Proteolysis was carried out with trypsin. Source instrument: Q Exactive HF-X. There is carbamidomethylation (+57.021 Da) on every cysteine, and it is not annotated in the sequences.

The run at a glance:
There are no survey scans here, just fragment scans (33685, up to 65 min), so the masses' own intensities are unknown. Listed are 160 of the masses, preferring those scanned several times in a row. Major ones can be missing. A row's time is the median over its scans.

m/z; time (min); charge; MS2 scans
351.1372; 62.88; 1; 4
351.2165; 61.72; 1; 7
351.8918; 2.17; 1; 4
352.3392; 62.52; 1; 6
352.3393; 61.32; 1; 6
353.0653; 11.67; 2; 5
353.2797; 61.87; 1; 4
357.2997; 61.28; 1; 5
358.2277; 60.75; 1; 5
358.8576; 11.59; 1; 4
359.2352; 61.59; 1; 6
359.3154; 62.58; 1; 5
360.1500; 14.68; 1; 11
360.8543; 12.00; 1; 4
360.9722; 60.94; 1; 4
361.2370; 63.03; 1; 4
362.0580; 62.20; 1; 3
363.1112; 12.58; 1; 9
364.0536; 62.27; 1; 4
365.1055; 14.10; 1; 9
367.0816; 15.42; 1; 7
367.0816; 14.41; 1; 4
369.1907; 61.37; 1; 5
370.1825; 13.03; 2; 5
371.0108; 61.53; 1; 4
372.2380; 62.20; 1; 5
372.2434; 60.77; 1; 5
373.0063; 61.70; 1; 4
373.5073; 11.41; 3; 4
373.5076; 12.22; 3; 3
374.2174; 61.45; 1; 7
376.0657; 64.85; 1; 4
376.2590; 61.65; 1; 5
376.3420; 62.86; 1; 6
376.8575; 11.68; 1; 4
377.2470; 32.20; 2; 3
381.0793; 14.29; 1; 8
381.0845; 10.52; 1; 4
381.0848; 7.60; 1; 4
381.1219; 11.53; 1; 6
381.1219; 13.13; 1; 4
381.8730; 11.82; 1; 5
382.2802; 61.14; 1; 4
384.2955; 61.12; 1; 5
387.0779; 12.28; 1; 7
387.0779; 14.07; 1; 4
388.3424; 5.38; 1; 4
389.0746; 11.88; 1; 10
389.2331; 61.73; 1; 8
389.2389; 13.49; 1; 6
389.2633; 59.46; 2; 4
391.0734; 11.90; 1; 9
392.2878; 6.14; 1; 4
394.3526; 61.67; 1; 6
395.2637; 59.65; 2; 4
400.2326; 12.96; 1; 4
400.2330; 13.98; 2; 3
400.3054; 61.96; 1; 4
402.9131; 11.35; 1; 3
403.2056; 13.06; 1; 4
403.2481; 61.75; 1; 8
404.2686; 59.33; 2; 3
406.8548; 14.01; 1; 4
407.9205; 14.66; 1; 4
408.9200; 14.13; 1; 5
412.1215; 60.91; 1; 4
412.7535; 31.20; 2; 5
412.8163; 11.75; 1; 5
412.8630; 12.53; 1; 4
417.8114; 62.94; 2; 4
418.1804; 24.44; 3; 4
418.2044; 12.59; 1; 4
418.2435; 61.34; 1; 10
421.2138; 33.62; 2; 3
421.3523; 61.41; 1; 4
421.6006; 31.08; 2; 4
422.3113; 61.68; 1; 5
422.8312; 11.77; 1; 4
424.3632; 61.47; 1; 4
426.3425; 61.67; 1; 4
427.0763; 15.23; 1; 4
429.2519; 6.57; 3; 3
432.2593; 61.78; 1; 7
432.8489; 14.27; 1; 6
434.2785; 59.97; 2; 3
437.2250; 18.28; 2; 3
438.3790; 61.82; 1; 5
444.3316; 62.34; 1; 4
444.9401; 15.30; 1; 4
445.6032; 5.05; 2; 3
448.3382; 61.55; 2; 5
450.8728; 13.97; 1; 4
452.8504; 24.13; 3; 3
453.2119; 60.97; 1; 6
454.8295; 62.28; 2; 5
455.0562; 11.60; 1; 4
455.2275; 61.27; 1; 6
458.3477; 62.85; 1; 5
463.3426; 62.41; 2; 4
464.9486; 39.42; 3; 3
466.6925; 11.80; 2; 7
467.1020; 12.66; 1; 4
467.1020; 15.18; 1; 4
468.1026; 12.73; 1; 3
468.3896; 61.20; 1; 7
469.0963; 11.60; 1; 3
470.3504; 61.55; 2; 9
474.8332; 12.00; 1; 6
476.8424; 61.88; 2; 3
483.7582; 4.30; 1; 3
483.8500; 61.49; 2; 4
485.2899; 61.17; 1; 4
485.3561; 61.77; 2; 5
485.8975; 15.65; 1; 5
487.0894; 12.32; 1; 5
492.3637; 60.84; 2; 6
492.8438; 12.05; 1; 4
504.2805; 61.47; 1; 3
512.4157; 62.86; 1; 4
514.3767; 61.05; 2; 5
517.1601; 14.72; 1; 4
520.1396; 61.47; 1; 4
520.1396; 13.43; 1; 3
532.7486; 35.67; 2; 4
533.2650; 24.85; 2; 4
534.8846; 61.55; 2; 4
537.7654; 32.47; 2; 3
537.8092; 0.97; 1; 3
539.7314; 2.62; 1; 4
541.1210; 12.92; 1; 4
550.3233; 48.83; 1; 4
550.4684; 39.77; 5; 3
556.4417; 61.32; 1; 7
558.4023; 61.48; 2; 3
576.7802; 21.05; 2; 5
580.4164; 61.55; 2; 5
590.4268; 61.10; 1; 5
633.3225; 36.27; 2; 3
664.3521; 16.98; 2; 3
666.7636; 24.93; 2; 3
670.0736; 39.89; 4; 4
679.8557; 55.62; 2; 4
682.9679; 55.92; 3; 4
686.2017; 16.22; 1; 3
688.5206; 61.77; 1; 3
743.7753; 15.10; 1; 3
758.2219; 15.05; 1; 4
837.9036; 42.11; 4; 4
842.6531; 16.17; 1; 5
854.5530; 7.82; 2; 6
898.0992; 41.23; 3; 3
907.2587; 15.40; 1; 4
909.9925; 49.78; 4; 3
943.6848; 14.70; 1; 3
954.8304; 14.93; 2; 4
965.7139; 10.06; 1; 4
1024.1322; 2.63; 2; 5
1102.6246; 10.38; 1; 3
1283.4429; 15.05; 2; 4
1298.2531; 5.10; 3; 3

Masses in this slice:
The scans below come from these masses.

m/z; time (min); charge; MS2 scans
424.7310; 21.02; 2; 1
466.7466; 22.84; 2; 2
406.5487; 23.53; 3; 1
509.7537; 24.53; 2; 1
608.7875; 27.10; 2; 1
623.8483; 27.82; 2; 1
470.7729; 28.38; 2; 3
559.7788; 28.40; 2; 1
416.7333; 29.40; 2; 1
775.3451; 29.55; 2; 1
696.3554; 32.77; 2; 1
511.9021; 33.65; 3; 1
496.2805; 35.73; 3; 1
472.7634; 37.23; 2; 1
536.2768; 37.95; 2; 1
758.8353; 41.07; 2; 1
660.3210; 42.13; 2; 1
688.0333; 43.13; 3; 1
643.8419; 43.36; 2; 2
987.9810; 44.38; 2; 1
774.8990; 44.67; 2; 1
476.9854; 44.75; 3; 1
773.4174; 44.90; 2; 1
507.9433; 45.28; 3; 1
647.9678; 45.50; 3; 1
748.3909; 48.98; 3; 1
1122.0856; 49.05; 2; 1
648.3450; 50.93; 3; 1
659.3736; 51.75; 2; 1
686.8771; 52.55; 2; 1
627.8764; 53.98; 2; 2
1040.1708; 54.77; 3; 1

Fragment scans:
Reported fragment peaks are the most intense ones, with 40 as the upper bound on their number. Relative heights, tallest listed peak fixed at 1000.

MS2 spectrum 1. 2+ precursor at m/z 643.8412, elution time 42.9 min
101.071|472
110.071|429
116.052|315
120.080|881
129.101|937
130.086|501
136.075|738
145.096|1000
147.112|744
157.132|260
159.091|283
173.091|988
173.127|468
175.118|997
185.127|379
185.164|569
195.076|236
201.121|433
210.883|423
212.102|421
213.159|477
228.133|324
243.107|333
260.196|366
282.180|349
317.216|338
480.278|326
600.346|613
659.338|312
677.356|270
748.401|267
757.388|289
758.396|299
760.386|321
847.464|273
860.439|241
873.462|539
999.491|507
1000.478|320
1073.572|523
Best candidate: NPDIVAGVAAMTK
Probability: 90%
Interpreted peaks:
129.101  y1-H2O
130.086  y1-NH3
147.112  y1
195.076  b2-NH3
212.102  b2
677.356  y7
748.401  y8
847.464  y9

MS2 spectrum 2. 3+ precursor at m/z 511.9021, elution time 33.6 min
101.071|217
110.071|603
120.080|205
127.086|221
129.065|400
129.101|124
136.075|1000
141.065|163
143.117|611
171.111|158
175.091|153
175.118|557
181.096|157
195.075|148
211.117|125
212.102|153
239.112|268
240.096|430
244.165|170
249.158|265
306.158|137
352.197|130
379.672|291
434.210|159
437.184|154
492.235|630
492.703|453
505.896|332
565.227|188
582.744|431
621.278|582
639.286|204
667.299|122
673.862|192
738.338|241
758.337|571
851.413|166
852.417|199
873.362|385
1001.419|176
Best candidate: QQLYQDHEWMR
Probability: 99%
Interpreted peaks:
101.071  a1
110.071  imm(H)
136.075  imm(Y)
175.118  y1
239.112  b2-H2O
240.096  b2-NH3
306.158  y2
352.197  b3-H2O
379.672  y5++
437.184  y6++
492.235  y3
492.703  y7-NH3++
505.896  p-H2O+++
582.744  y8++
621.278  y4
639.286  y9++
758.337  y5
873.362  y6
1001.419  y7

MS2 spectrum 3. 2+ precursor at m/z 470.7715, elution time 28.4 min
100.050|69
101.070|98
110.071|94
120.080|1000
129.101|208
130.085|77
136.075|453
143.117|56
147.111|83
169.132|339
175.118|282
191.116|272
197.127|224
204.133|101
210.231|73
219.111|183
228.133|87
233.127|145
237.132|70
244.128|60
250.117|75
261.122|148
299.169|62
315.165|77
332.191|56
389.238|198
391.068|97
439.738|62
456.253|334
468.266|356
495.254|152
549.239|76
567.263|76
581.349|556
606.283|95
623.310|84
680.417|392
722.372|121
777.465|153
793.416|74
Best candidate: YPVIGHVR
Probability: 99%
Interpreted peaks:
110.071  imm(H)
136.075  imm(Y)
175.118  y1
233.127  a2
261.122  b2
389.238  y7++
468.266  y4
581.349  y5
680.417  y6
777.465  y7
Probably mixed in: FAVQYQGK, charge 2, m/z 470.75; its peaks: y1 147.111, y2 204.133, b2 219.111, y3 332.191, y4 495.254, y5 623.310, y7 793.416

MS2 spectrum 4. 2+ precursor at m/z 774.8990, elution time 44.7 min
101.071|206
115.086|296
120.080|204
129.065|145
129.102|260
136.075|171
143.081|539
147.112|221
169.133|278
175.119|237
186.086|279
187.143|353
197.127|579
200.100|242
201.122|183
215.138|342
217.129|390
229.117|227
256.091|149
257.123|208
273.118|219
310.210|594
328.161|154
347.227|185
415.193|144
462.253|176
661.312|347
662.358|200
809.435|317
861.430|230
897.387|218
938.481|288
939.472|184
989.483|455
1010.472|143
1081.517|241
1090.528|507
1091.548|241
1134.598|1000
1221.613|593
Best candidate: AAGQSPVEFTVDSLK
Probability: 99%
Interpreted peaks:
101.071  imm(Q)
115.086  a2
120.080  imm(F)
129.102  y1-H2O
143.081  b2
147.112  y1
200.100  b3
257.123  int AGQ
273.118  int GQS
328.161  b4
347.227  y3
415.193  b5
462.253  y4
809.435  y7
938.481  y8
1134.598  y10

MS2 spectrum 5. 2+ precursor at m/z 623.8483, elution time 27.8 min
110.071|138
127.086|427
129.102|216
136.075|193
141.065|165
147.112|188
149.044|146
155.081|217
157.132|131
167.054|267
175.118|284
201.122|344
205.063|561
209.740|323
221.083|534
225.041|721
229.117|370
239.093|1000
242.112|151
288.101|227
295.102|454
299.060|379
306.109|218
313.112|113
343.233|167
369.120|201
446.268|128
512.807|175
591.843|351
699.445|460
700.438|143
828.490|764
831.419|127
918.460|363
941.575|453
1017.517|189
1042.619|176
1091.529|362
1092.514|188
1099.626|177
Best candidate: M[+15.9949]GTIESLRPVK
Probability: 90%
Interpreted peaks:
129.102  y1-H2O
141.065  b2-CH4SO
147.112  y1
205.063  b2
242.112  b3-CH4SO
288.101  b3-H2O
306.109  b3
343.233  y3
512.807  y9-H2O++
591.843  p-CH4SO++
699.445  y6
828.490  y7
941.575  y8
1042.619  y9
1099.626  y10

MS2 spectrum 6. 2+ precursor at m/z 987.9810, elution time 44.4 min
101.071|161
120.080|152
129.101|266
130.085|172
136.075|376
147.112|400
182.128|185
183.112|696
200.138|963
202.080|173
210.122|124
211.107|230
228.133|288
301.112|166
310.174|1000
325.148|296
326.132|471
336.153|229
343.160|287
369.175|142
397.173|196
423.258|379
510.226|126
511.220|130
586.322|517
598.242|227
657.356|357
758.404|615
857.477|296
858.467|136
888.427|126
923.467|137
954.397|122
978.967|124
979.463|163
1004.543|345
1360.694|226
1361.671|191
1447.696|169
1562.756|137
Best candidate: QVDANSGGNQFVTAYIYK
Probability: 99%
Interpreted peaks:
101.071  a1
120.080  imm(F)
129.101  y1-H2O
130.085  y1-NH3
136.075  imm(Y)
147.112  y1
200.138  a2
202.080  int NS
210.122  b2-H2O
211.107  b2-NH3
228.133  b2
301.112  int DAN
310.174  y2
325.148  b3-H2O
326.132  b3-NH3
336.153  int TAY
343.160  b3
397.173  b4-NH3
423.258  y3
510.226  b5-H2O
511.220  b5-NH3
586.322  y4
598.242  b6-NH3
657.356  y5
758.404  y6
857.477  y7
954.397  b10-NH3
978.967  p-H2O++
979.463  p-NH3++
1004.543  y8
1360.694  y12
1447.696  y13

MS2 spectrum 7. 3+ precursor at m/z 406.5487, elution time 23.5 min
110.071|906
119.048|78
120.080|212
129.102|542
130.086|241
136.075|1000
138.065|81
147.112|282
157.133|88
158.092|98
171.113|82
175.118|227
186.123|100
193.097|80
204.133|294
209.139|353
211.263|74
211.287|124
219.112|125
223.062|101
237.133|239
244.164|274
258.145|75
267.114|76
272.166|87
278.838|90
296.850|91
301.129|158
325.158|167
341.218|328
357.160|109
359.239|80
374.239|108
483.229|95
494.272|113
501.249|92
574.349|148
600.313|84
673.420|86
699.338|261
Best candidate: VYHTVYNPPK
Probability: 99%
Interpreted peaks:
110.071  imm(H)
129.102  y1-H2O
130.086  y1-NH3
136.075  imm(Y)
147.112  y1
171.113  y3++
244.164  y2
301.129  int YH
341.218  y3
483.229  b4-H2O
501.249  b4
600.313  b5

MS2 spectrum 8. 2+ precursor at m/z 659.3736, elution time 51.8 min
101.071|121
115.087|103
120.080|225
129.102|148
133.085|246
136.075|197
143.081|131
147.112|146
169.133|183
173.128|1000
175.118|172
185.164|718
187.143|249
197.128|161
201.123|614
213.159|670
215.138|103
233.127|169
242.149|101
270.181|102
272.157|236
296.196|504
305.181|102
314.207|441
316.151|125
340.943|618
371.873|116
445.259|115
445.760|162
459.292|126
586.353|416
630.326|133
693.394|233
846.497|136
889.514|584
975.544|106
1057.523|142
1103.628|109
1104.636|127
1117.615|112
Best candidate: SIAAEFLPALSAK
Probability: 99%
Interpreted peaks:
120.080  imm(F)
129.102  y1-H2O
147.112  y1
173.128  a2
201.123  b2
272.157  b3
305.181  y3
586.353  y6
846.497  y8
975.544  y9
1117.615  y11

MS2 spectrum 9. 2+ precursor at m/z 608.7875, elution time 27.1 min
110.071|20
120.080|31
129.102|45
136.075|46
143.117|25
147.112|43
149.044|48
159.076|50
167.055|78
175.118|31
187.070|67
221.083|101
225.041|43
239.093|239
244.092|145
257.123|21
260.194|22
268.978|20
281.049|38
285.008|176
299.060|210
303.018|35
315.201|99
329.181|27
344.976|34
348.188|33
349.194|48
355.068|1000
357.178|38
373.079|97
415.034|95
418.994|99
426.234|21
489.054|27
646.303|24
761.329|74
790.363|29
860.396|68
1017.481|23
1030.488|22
Best candidate: DAGLVDSDEPAK
Probability: 99%
Interpreted peaks:
129.102  y1-H2O
147.112  y1
159.076  a2
187.070  b2
244.092  b3
315.201  y3
329.181  a4
357.178  b4
426.234  y4-H2O
646.303  y6
761.329  y7
860.396  y8

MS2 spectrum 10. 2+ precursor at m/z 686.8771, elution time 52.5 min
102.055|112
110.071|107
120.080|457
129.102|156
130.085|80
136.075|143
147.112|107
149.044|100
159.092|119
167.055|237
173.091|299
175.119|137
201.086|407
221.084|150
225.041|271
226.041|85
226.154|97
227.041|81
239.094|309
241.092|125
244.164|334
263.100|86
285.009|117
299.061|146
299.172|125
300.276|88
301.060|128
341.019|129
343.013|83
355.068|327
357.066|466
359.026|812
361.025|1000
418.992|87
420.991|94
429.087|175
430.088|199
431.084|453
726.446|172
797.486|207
Best candidate: AEFDLAALNALPK
Probability: 90%
Interpreted peaks:
102.055  imm(E)
120.080  imm(F)
129.102  y1-H2O
130.085  y1-NH3
147.112  y1
173.091  a2
201.086  b2
226.154  y2-H2O
244.164  y2
299.172  int ALN
726.446  y7
797.486  y8

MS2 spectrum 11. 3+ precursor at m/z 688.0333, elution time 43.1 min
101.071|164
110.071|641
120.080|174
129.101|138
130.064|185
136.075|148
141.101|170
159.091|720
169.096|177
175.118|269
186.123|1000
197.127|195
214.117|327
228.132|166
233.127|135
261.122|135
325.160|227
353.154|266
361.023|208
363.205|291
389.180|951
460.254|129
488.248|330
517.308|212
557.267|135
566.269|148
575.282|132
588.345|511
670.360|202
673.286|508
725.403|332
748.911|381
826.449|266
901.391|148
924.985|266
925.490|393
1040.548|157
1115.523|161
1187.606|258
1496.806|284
Best candidate: NVTGGHPVIFDVTHALQTR
Probability: 99%
Interpreted peaks:
101.071  imm(Q)
110.071  imm(H)
120.080  imm(F)
175.118  y1
186.123  a2
197.127  int PV
214.117  b2
353.154  int TGGH
363.205  y6++
517.308  y4
566.269  b6
588.345  y5
725.403  y6
748.911  y13++
826.449  y7
924.985  y17++
925.490  y17++ isotope
1040.548  y9
1187.606  y10
1496.806  y13

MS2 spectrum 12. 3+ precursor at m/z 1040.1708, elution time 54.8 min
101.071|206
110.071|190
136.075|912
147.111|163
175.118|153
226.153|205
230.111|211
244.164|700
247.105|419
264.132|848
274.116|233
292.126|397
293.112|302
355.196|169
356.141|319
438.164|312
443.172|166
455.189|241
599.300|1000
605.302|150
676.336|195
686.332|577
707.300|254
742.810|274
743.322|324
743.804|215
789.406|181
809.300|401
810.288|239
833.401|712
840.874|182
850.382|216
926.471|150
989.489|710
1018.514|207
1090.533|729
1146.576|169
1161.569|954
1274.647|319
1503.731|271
Best candidate: QYYEQDPELHQALTQIATGVFSPEEPK
Probability: 90%
Interpreted peaks:
101.071  a1
110.071  imm(H)
136.075  imm(Y)
147.111  y1
226.153  y2-H2O
230.111  int TQ
244.164  y2
264.132  a2
274.116  b2-H2O
292.126  b2
293.112  int YE
355.196  y3-H2O
356.141  int PEE
438.164  b3-NH3
443.172  int SPEE
455.189  b3
599.300  y5
605.302  int PELHQ
676.336  int PELHQA
686.332  y6
707.300  b11-H2O++
742.810  b12-H2O++
743.322  b12-NH3++
809.300  b6-H2O
810.288  b6-NH3
833.401  y7
850.382  b14-NH3++
989.489  y9
1090.533  y10
1146.576  y21++
1161.569  y11
1274.647  y12

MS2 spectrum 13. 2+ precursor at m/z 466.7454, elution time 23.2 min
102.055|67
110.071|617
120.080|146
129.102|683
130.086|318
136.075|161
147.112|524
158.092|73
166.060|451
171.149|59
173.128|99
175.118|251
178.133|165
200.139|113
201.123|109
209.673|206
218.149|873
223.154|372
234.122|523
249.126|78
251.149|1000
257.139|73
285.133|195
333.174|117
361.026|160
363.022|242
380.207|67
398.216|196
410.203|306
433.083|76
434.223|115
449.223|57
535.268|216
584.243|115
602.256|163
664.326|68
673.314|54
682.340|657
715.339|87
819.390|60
Best candidate: LHFTTDAK
Probability: 99%
Interpreted peaks:
110.071  imm(H)
120.080  imm(F)
129.102  y1-H2O
130.086  y1-NH3
147.112  y1
200.139  y2-H2O
201.123  y2-NH3
218.149  y2
223.154  a2
251.149  b2
257.139  int HF-CO
285.133  int HF
333.174  y3
380.207  b3-H2O
398.216  b3
410.203  y7++
434.223  y4
535.268  y5
664.326  y6-H2O
682.340  y6
715.339  b6
819.390  y7

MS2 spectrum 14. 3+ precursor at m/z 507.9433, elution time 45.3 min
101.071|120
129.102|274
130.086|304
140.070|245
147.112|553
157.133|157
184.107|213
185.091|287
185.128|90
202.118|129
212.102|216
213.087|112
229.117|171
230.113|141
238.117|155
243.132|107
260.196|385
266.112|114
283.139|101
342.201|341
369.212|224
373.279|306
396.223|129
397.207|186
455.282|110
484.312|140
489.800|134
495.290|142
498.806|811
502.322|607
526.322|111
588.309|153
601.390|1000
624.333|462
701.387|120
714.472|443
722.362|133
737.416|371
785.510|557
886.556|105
Best candidate: SRPFYAVIDNALR
Probability: 80%
Alternatives: SPWTFGGGTKLEIK at M+1 - 10%
The fragments do not clearly separate these candidates.
Interpreted peaks for the first candidate:
342.201  y6-H2O++
588.309  y5
701.387  y6
722.362  b6
Probably mixed in: QTALVELLK, charge 2, m/z 507.81; its peaks: y1 147.112, b2 230.113, y2 260.196, y3 373.279, y4 502.322, y5 601.390, y6 714.472, y7 785.510, y8 886.556

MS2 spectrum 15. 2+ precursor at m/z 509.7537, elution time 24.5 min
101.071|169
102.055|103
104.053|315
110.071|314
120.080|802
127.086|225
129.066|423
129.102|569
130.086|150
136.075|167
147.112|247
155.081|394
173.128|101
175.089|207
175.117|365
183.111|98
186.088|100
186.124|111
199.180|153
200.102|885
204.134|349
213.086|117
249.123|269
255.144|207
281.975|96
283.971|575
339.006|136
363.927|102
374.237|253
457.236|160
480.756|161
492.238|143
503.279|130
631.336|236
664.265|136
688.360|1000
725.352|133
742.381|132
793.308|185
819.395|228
Best candidate: AGAMGGAEGIGK
Probability: 99%
Interpreted peaks:
101.071  a2
102.055  imm(E)
104.053  imm(M)
129.066  b2
129.102  y1-H2O
130.086  y1-NH3
147.112  y1
186.088  int GGA
186.124  y2-H2O
200.102  b3
204.134  y2
374.237  y4
503.279  y5
631.336  y7
688.360  y8
819.395  y9

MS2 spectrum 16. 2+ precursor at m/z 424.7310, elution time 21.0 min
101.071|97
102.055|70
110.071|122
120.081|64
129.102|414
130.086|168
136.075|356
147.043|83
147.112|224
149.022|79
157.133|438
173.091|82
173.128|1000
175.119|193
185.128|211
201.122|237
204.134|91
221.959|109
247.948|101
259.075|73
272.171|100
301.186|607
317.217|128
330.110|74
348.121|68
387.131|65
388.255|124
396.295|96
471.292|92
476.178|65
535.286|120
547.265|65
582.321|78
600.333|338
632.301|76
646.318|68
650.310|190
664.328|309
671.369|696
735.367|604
Best candidate: IAEM[+15.9949]AGIK
Probability: 99%
Interpreted peaks:
102.055  imm(E)
129.102  y1-H2O
130.086  y1-NH3
147.112  y1
157.133  a2
185.128  b2
317.217  y3
330.110  int AEM[+15.9949]-H2O
348.121  int AEM[+15.9949]
388.255  y4
471.292  y5-CH4SO
535.286  y5
600.333  y6-CH4SO
646.318  y6-H2O
664.328  y6
671.369  y7-CH4SO
735.367  y7

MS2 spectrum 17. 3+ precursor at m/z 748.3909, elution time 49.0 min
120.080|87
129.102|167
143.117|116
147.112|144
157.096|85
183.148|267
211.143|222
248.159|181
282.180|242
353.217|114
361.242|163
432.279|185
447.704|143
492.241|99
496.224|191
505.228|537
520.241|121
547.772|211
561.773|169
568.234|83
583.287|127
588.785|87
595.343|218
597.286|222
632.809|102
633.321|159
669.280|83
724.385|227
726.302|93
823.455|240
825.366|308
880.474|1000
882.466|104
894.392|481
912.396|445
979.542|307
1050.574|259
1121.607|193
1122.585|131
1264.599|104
Best candidate: LSDHDTGVSPLAAVGVEYALTK
Probability: 99%
Interpreted peaks:
129.102  y1-H2O
147.112  y1
157.096  int GV
183.148  int PL-CO
211.143  int PL
248.159  y2
282.180  int PLA
353.217  int PLAA
361.242  y3
432.279  y4
447.704  b9-H2O++
496.224  b10-H2O++
505.228  b10++
561.773  b11++
568.234  b5
595.343  y5
597.286  b12++
632.809  b13++
669.280  b6
724.385  y6
726.302  b7
823.455  y7
825.366  b8
880.474  y8
894.392  b9-H2O
912.396  b9
979.542  y9
1050.574  y10
1121.607  y11
1264.599  b13

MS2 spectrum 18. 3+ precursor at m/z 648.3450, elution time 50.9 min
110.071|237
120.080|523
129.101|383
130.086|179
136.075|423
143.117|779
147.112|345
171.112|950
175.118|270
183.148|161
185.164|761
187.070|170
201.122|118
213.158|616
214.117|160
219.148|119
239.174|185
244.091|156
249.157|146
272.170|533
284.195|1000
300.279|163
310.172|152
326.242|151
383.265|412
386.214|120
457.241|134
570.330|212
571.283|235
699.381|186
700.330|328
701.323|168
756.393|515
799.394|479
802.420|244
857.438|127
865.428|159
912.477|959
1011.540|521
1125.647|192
Best candidate: FPTETLIVNATGEALNPR
Probability: 90%
Interpreted peaks:
120.080  imm(F)
175.118  y1
272.170  y2
386.214  y3
570.330  y5
699.381  y6
756.393  y7
802.420  b7
857.438  y8

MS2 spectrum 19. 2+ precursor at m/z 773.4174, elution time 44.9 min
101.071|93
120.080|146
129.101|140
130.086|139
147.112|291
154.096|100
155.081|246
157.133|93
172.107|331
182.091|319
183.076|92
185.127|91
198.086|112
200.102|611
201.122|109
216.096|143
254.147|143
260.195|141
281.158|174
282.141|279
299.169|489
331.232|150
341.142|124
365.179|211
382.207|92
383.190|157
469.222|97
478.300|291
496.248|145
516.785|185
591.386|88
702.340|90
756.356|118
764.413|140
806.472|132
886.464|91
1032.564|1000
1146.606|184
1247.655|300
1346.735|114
Best candidate: QAVTNPENTLFAIK
Probability: 99%
Interpreted peaks:
101.071  a1
120.080  imm(F)
129.101  y1-H2O
130.086  y1-NH3
147.112  y1
157.133  int AI-CO
172.107  a2
182.091  b2-H2O
183.076  b2-NH3
185.127  int AI
198.086  int TN-H2O
200.102  b2
201.122  int VT
216.096  int TN
260.195  y2
281.158  b3-H2O
282.141  b3-NH3
299.169  b3
331.232  y3
341.142  int NPE
382.207  b4-H2O
383.190  b4-NH3
478.300  y4
496.248  b5-H2O
516.785  y9++
591.386  y5
702.340  int PENTLF
764.413  p-H2O++
806.472  y7
1032.564  y9
1146.606  y10
1247.655  y11
1346.735  y12

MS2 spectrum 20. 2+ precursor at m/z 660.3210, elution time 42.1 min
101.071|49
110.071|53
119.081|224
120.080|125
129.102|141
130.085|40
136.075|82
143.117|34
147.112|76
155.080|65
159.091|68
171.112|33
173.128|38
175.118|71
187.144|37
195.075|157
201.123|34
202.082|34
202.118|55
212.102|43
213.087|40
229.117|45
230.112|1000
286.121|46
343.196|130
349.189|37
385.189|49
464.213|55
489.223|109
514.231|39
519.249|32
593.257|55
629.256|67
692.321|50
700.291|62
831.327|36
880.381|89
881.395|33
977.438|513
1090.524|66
Best candidate: TQLPGMVEDAMK
Probability: 99%
Interpreted peaks:
101.071  imm(Q)
129.102  y1-H2O
130.085  y1-NH3
147.112  y1
155.080  int PG
201.123  int VE-CO
202.118  a2
212.102  b2-H2O
213.087  b2-NH3
229.117  int VE
230.112  b2
286.121  int PGM
343.196  b3
349.189  y3
385.189  int PGMV
464.213  y4
489.223  y9++
514.231  int PGMVE
593.257  y5
629.256  int PGMVED
692.321  y6
880.381  y8
977.438  y9
1090.524  y10

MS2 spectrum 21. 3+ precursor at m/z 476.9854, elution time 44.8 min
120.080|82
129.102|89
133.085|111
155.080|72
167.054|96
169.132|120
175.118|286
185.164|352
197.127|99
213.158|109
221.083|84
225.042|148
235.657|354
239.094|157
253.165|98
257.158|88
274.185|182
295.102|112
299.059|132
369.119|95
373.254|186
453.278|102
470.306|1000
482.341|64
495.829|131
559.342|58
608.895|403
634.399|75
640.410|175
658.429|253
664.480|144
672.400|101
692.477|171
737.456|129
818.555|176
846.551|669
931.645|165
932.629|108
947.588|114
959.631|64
Best candidate: IVIRPLPGLPVVR
Probability: 99%
Interpreted peaks:
155.080  int PG
169.132  int PV-CO
175.118  y1
185.164  a2
197.127  int PV
213.158  b2
235.657  y4++
257.158  y2-NH3
274.185  y2
373.254  y3
453.278  y4-NH3
470.306  y4
482.341  b4
608.895  y11++
640.410  y6
658.429  y12++
664.480  a6
692.477  b6
737.456  y7
818.555  a8
846.551  b8
931.645  a9
959.631  b9

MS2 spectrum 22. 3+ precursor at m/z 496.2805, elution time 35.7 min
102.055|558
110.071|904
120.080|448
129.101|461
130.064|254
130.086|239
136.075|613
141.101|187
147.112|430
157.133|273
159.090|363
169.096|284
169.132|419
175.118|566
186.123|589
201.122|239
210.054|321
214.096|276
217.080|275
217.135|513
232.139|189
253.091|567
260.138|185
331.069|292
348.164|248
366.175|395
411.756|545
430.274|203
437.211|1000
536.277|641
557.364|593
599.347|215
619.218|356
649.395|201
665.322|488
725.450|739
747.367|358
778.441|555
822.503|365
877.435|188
Best candidate: HDLAVEPPAPTVLK
Probability: 99%
Interpreted peaks:
102.055  imm(E)
110.071  imm(H)
129.101  y1-H2O
130.086  y1-NH3
141.101  int PA-CO
147.112  y1
169.096  int PA
201.122  int TV
253.091  b2
348.164  b3-H2O
366.175  b3
411.756  y8++
437.211  b4
536.277  b5
557.364  y5
665.322  b6
725.450  y7
822.503  y8

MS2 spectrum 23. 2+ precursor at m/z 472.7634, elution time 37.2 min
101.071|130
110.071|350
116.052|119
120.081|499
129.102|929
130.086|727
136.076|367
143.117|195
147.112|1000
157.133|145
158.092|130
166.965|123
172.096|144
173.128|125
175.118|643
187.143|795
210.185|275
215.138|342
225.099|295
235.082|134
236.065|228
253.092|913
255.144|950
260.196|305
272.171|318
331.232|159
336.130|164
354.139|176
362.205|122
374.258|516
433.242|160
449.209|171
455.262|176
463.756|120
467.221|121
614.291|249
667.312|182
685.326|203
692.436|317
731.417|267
Best candidate: DHTLFALK
Probability: 99%
Interpreted peaks:
110.071  imm(H)
120.081  imm(F)
129.102  y1-H2O
130.086  y1-NH3
147.112  y1
187.143  int TL-CO
215.138  int TL
225.099  a2
235.082  b2-H2O
253.092  b2
260.196  y2
331.232  y3
336.130  b3-H2O
354.139  b3
362.205  int TLF
433.242  int TLFA
449.209  b4-H2O
463.756  p-H2O++
467.221  b4
614.291  b5
667.312  b6-H2O
685.326  b6
692.436  y6

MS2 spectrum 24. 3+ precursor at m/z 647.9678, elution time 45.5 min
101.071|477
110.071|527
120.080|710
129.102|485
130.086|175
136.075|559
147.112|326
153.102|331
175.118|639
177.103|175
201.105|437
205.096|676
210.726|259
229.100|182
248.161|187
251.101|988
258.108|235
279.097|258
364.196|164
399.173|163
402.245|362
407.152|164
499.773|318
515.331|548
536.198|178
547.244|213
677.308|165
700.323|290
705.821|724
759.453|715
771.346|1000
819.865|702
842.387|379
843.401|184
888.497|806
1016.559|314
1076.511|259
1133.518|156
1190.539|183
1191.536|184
Best candidate: FGVPMGYGGPHAAFFACR
Probability: 99%
Interpreted peaks:
110.071  imm(H)
120.080  imm(F)
136.075  imm(Y)
175.118  y1
177.103  a2
201.105  int PM-CO
205.096  b2
229.100  int PM
677.308  y12++
700.323  y5
705.821  y13++
771.346  y6
819.865  y15++
842.387  y7
1076.511  y9
1133.518  y10
1190.539  y11
1191.536  y11 isotope

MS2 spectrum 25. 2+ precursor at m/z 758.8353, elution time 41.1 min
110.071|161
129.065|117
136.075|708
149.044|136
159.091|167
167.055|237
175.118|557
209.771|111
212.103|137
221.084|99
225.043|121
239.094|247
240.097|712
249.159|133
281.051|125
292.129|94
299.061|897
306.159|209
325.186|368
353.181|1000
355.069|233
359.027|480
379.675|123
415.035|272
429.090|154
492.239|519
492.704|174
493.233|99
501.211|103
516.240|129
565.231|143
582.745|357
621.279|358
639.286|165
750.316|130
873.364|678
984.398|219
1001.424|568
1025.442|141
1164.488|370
Relative to scan 2, the neutral mass is about 17.03 Da lighter. Recurring here: that scan's y2, y3, y4, y5++, y6, y7, y8++ and y9++.
Best candidate: [-17.0265]-QQLYQDHEWMR
Probability: 99%
Interpreted peaks:
110.071  imm(H)
136.075  imm(Y)
159.091  imm(W)
175.118  y1
212.103  a2
240.097  b2
292.129  int YQ
306.159  y2
325.186  a3
353.181  b3
379.675  y5++
492.239  y3
492.704  y7-NH3++
501.211  y7++
516.240  b4
582.745  y8++
621.279  y4
639.286  y9++
750.316  p-NH3++
873.364  y6
984.398  y7-NH3
1001.424  y7
1025.442  b8
1164.488  y8

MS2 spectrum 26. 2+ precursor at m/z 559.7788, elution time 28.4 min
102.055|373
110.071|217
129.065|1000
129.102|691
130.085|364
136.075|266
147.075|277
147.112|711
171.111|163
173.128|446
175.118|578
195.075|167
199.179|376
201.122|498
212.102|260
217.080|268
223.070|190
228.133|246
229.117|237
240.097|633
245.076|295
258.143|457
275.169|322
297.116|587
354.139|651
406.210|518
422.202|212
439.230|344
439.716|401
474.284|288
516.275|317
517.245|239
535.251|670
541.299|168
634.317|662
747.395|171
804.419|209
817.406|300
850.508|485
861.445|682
Best candidate: EQGGLVEMQK
Probability: 99%
Interpreted peaks:
102.055  a1
129.102  y1-H2O
130.085  y1-NH3
147.112  y1
171.111  int GL
201.122  int VE-CO
228.133  int GGL
229.117  int VE
240.097  b2-H2O
258.143  y2-NH3
275.169  y2
297.116  b3-H2O
354.139  b4-H2O
406.210  y3
517.245  y4-H2O
535.251  y4
634.317  y5
747.395  y6
804.419  y7
861.445  y8

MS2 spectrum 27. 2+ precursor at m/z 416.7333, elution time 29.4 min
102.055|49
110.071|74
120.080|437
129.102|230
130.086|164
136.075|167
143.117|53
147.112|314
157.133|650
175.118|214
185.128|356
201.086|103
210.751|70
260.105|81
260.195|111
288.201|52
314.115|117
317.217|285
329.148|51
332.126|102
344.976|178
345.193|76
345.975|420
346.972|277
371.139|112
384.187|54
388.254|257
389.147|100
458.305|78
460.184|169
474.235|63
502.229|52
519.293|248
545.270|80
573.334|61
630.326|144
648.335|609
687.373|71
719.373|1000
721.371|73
Compared with scan 16, the neutral mass is about 16.00 Da lighter. The peaks in common include scan 16's b2, y1, y3 and y4. Shifted by that mass: that scan's y5 to 519.293, y6 to 648.335, y7 to 719.373.
Best candidate: IAEMAGIK
Probability: 99%
Interpreted peaks:
102.055  imm(E)
129.102  y1-H2O
130.086  y1-NH3
147.112  y1
157.133  a2
185.128  b2
201.086  int AE
260.105  int MAG
260.195  y2
314.115  int AEM-H2O
317.217  y3
332.126  int AEM
388.254  y4
389.147  int EMAG
519.293  y5
630.326  y6-H2O
648.335  y6
719.373  y7

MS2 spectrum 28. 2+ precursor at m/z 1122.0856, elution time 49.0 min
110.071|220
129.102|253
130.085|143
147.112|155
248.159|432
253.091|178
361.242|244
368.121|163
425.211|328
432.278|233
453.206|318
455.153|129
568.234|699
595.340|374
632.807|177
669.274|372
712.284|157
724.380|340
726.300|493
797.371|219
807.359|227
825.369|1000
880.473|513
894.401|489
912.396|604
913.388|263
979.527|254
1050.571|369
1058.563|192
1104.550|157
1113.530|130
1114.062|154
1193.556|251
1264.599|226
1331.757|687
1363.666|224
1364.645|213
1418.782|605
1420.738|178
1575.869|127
Same neutral mass as scan 17, in a different charge state and at about the same time. Shared peaks include that scan's y2, y3, y4, y5, y6, y8, y9 and y10.
Best candidate: LSDHDTGVSPLAAVGVEYALTK
Probability: 99%
Interpreted peaks:
110.071  imm(H)
129.102  y1-H2O
130.085  y1-NH3
147.112  y1
248.159  y2
253.091  int DH
361.242  y3
425.211  a4
432.278  y4
453.206  b4
568.234  b5
595.340  y5
632.807  b13++
669.274  b6
724.380  y6
726.300  b7
797.371  a8
807.359  b8-H2O
825.369  b8
880.473  y8
894.401  b9-H2O
912.396  b9
979.527  y9
1050.571  y10
1193.556  b12
1264.599  b13
1331.757  y13
1363.666  b14
1418.782  y14

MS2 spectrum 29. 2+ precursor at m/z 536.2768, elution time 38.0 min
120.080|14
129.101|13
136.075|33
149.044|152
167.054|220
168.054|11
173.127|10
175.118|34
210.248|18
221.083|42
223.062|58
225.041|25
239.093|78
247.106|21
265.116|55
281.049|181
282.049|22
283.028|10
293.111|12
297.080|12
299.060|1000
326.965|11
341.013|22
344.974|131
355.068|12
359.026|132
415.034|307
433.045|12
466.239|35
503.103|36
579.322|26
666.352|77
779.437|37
Best candidate: EYLSLYQR
Probability: 90%
Interpreted peaks:
136.075  imm(Y)
175.118  y1
265.116  a2
293.111  b2
466.239  y3
579.322  y4
666.352  y5
779.437  y6

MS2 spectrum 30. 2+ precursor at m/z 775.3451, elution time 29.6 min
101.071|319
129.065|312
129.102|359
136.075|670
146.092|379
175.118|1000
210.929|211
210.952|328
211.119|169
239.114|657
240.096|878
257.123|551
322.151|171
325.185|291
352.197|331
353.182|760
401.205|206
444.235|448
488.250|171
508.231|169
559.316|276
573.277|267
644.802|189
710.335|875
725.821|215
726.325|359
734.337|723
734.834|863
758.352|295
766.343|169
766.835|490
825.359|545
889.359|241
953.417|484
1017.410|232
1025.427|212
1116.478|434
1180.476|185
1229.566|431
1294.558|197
Relative to scan 2, the neutral mass is about 15.99 Da heavier. Shared peaks include that scan's y1. Shifted by that mass: scan 2's y2 to 322.151, y3 to 508.231, y6 to 889.359, y7 to 1017.410.
Best candidate: QQLYQDHEWM[+15.9949]R
Probability: 99%
Interpreted peaks:
101.071  a1
136.075  imm(Y)
175.118  y1
239.114  b2-H2O
240.096  b2-NH3
257.123  b2
322.151  y2
352.197  b3-H2O
353.182  b3-NH3
444.235  y3-CH4SO
508.231  y3
573.277  y4-CH4SO
710.335  y5-CH4SO
758.352  b6-H2O
766.343  p-H2O++
766.835  p-NH3++
825.359  y6-CH4SO
889.359  y6
953.417  y7-CH4SO
1017.410  y7
1025.427  b8-NH3
1116.478  y8-CH4SO
1180.476  y8
1229.566  y9-CH4SO

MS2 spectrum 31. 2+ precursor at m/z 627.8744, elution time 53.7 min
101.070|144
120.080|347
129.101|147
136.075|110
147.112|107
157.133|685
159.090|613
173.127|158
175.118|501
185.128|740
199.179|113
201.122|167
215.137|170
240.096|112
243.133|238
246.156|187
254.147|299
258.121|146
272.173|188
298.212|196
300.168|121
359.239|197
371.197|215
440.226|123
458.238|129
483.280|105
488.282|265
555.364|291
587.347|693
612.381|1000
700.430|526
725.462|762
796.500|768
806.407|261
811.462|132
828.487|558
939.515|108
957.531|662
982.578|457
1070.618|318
Best candidate: ALLEQIVEIAR
Probability: 99%
Interpreted peaks:
101.070  imm(Q)
157.133  a2
175.118  y1
185.128  b2
215.137  int LE-CO
243.133  int LE
246.156  y2
298.212  b3
359.239  y3
488.282  y4
587.347  y5
700.430  y6
811.462  y7-NH3
828.487  y7
939.515  y8-H2O
957.531  y8
1070.618  y9

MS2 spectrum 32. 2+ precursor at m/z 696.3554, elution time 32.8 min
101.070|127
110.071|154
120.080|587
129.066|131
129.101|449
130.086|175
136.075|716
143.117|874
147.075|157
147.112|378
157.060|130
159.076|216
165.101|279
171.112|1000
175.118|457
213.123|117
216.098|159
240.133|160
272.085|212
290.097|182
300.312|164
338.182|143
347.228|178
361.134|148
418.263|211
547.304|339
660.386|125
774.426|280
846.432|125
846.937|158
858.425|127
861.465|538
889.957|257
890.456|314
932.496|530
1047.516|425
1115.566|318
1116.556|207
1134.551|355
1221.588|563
Best candidate: VASSDASNIEASIK
Probability: 99%
Interpreted peaks:
129.101  y1-H2O
130.086  y1-NH3
143.117  a2
147.112  y1
159.076  int AS
171.112  b2
240.133  b3-H2O
272.085  int SSD-H2O
290.097  int SSD
347.228  y3
361.134  int ASSD
418.263  y4
547.304  y5
660.386  y6
774.426  y7
861.465  y8
932.496  y9
1047.516  y10
1116.556  y11-H2O
1134.551  y11
1221.588  y12

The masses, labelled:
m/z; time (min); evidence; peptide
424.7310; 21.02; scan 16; IAEM[+15.9949]AGIK
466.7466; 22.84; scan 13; LHFTTDAK
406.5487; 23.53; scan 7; VYHTVYNPPK
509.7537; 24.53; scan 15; AGAMGGAEGIGK
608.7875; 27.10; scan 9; DAGLVDSDEPAK
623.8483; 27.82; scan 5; M[+15.9949]GTIESLRPVK
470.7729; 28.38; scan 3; YPVIGHVR
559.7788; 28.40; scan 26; EQGGLVEMQK
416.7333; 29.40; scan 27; IAEMAGIK
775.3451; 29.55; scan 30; QQLYQDHEWM[+15.9949]R
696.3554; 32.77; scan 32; VASSDASNIEASIK
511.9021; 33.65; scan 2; QQLYQDHEWMR
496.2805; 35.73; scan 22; HDLAVEPPAPTVLK
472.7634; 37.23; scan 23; DHTLFALK
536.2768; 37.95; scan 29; EYLSLYQR
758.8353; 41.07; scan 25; [-17.0265]-QQLYQDHEWMR
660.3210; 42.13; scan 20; TQLPGMVEDAMK
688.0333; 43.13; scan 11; NVTGGHPVIFDVTHALQTR
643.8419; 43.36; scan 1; NPDIVAGVAAMTK
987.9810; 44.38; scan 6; QVDANSGGNQFVTAYIYK
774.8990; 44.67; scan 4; AAGQSPVEFTVDSLK
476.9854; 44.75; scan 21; IVIRPLPGLPVVR
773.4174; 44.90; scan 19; QAVTNPENTLFAIK
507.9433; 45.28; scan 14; SRPFYAVIDNALR (uncertain)
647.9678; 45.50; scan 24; FGVPMGYGGPHAAFFACR
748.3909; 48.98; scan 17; LSDHDTGVSPLAAVGVEYALTK
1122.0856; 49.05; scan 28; LSDHDTGVSPLAAVGVEYALTK
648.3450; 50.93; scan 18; FPTETLIVNATGEALNPR
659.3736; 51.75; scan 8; SIAAEFLPALSAK
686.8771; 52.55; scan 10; AEFDLAALNALPK
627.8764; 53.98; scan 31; ALLEQIVEIAR
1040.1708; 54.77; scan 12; QYYEQDPELHQALTQIATGVFSPEEPK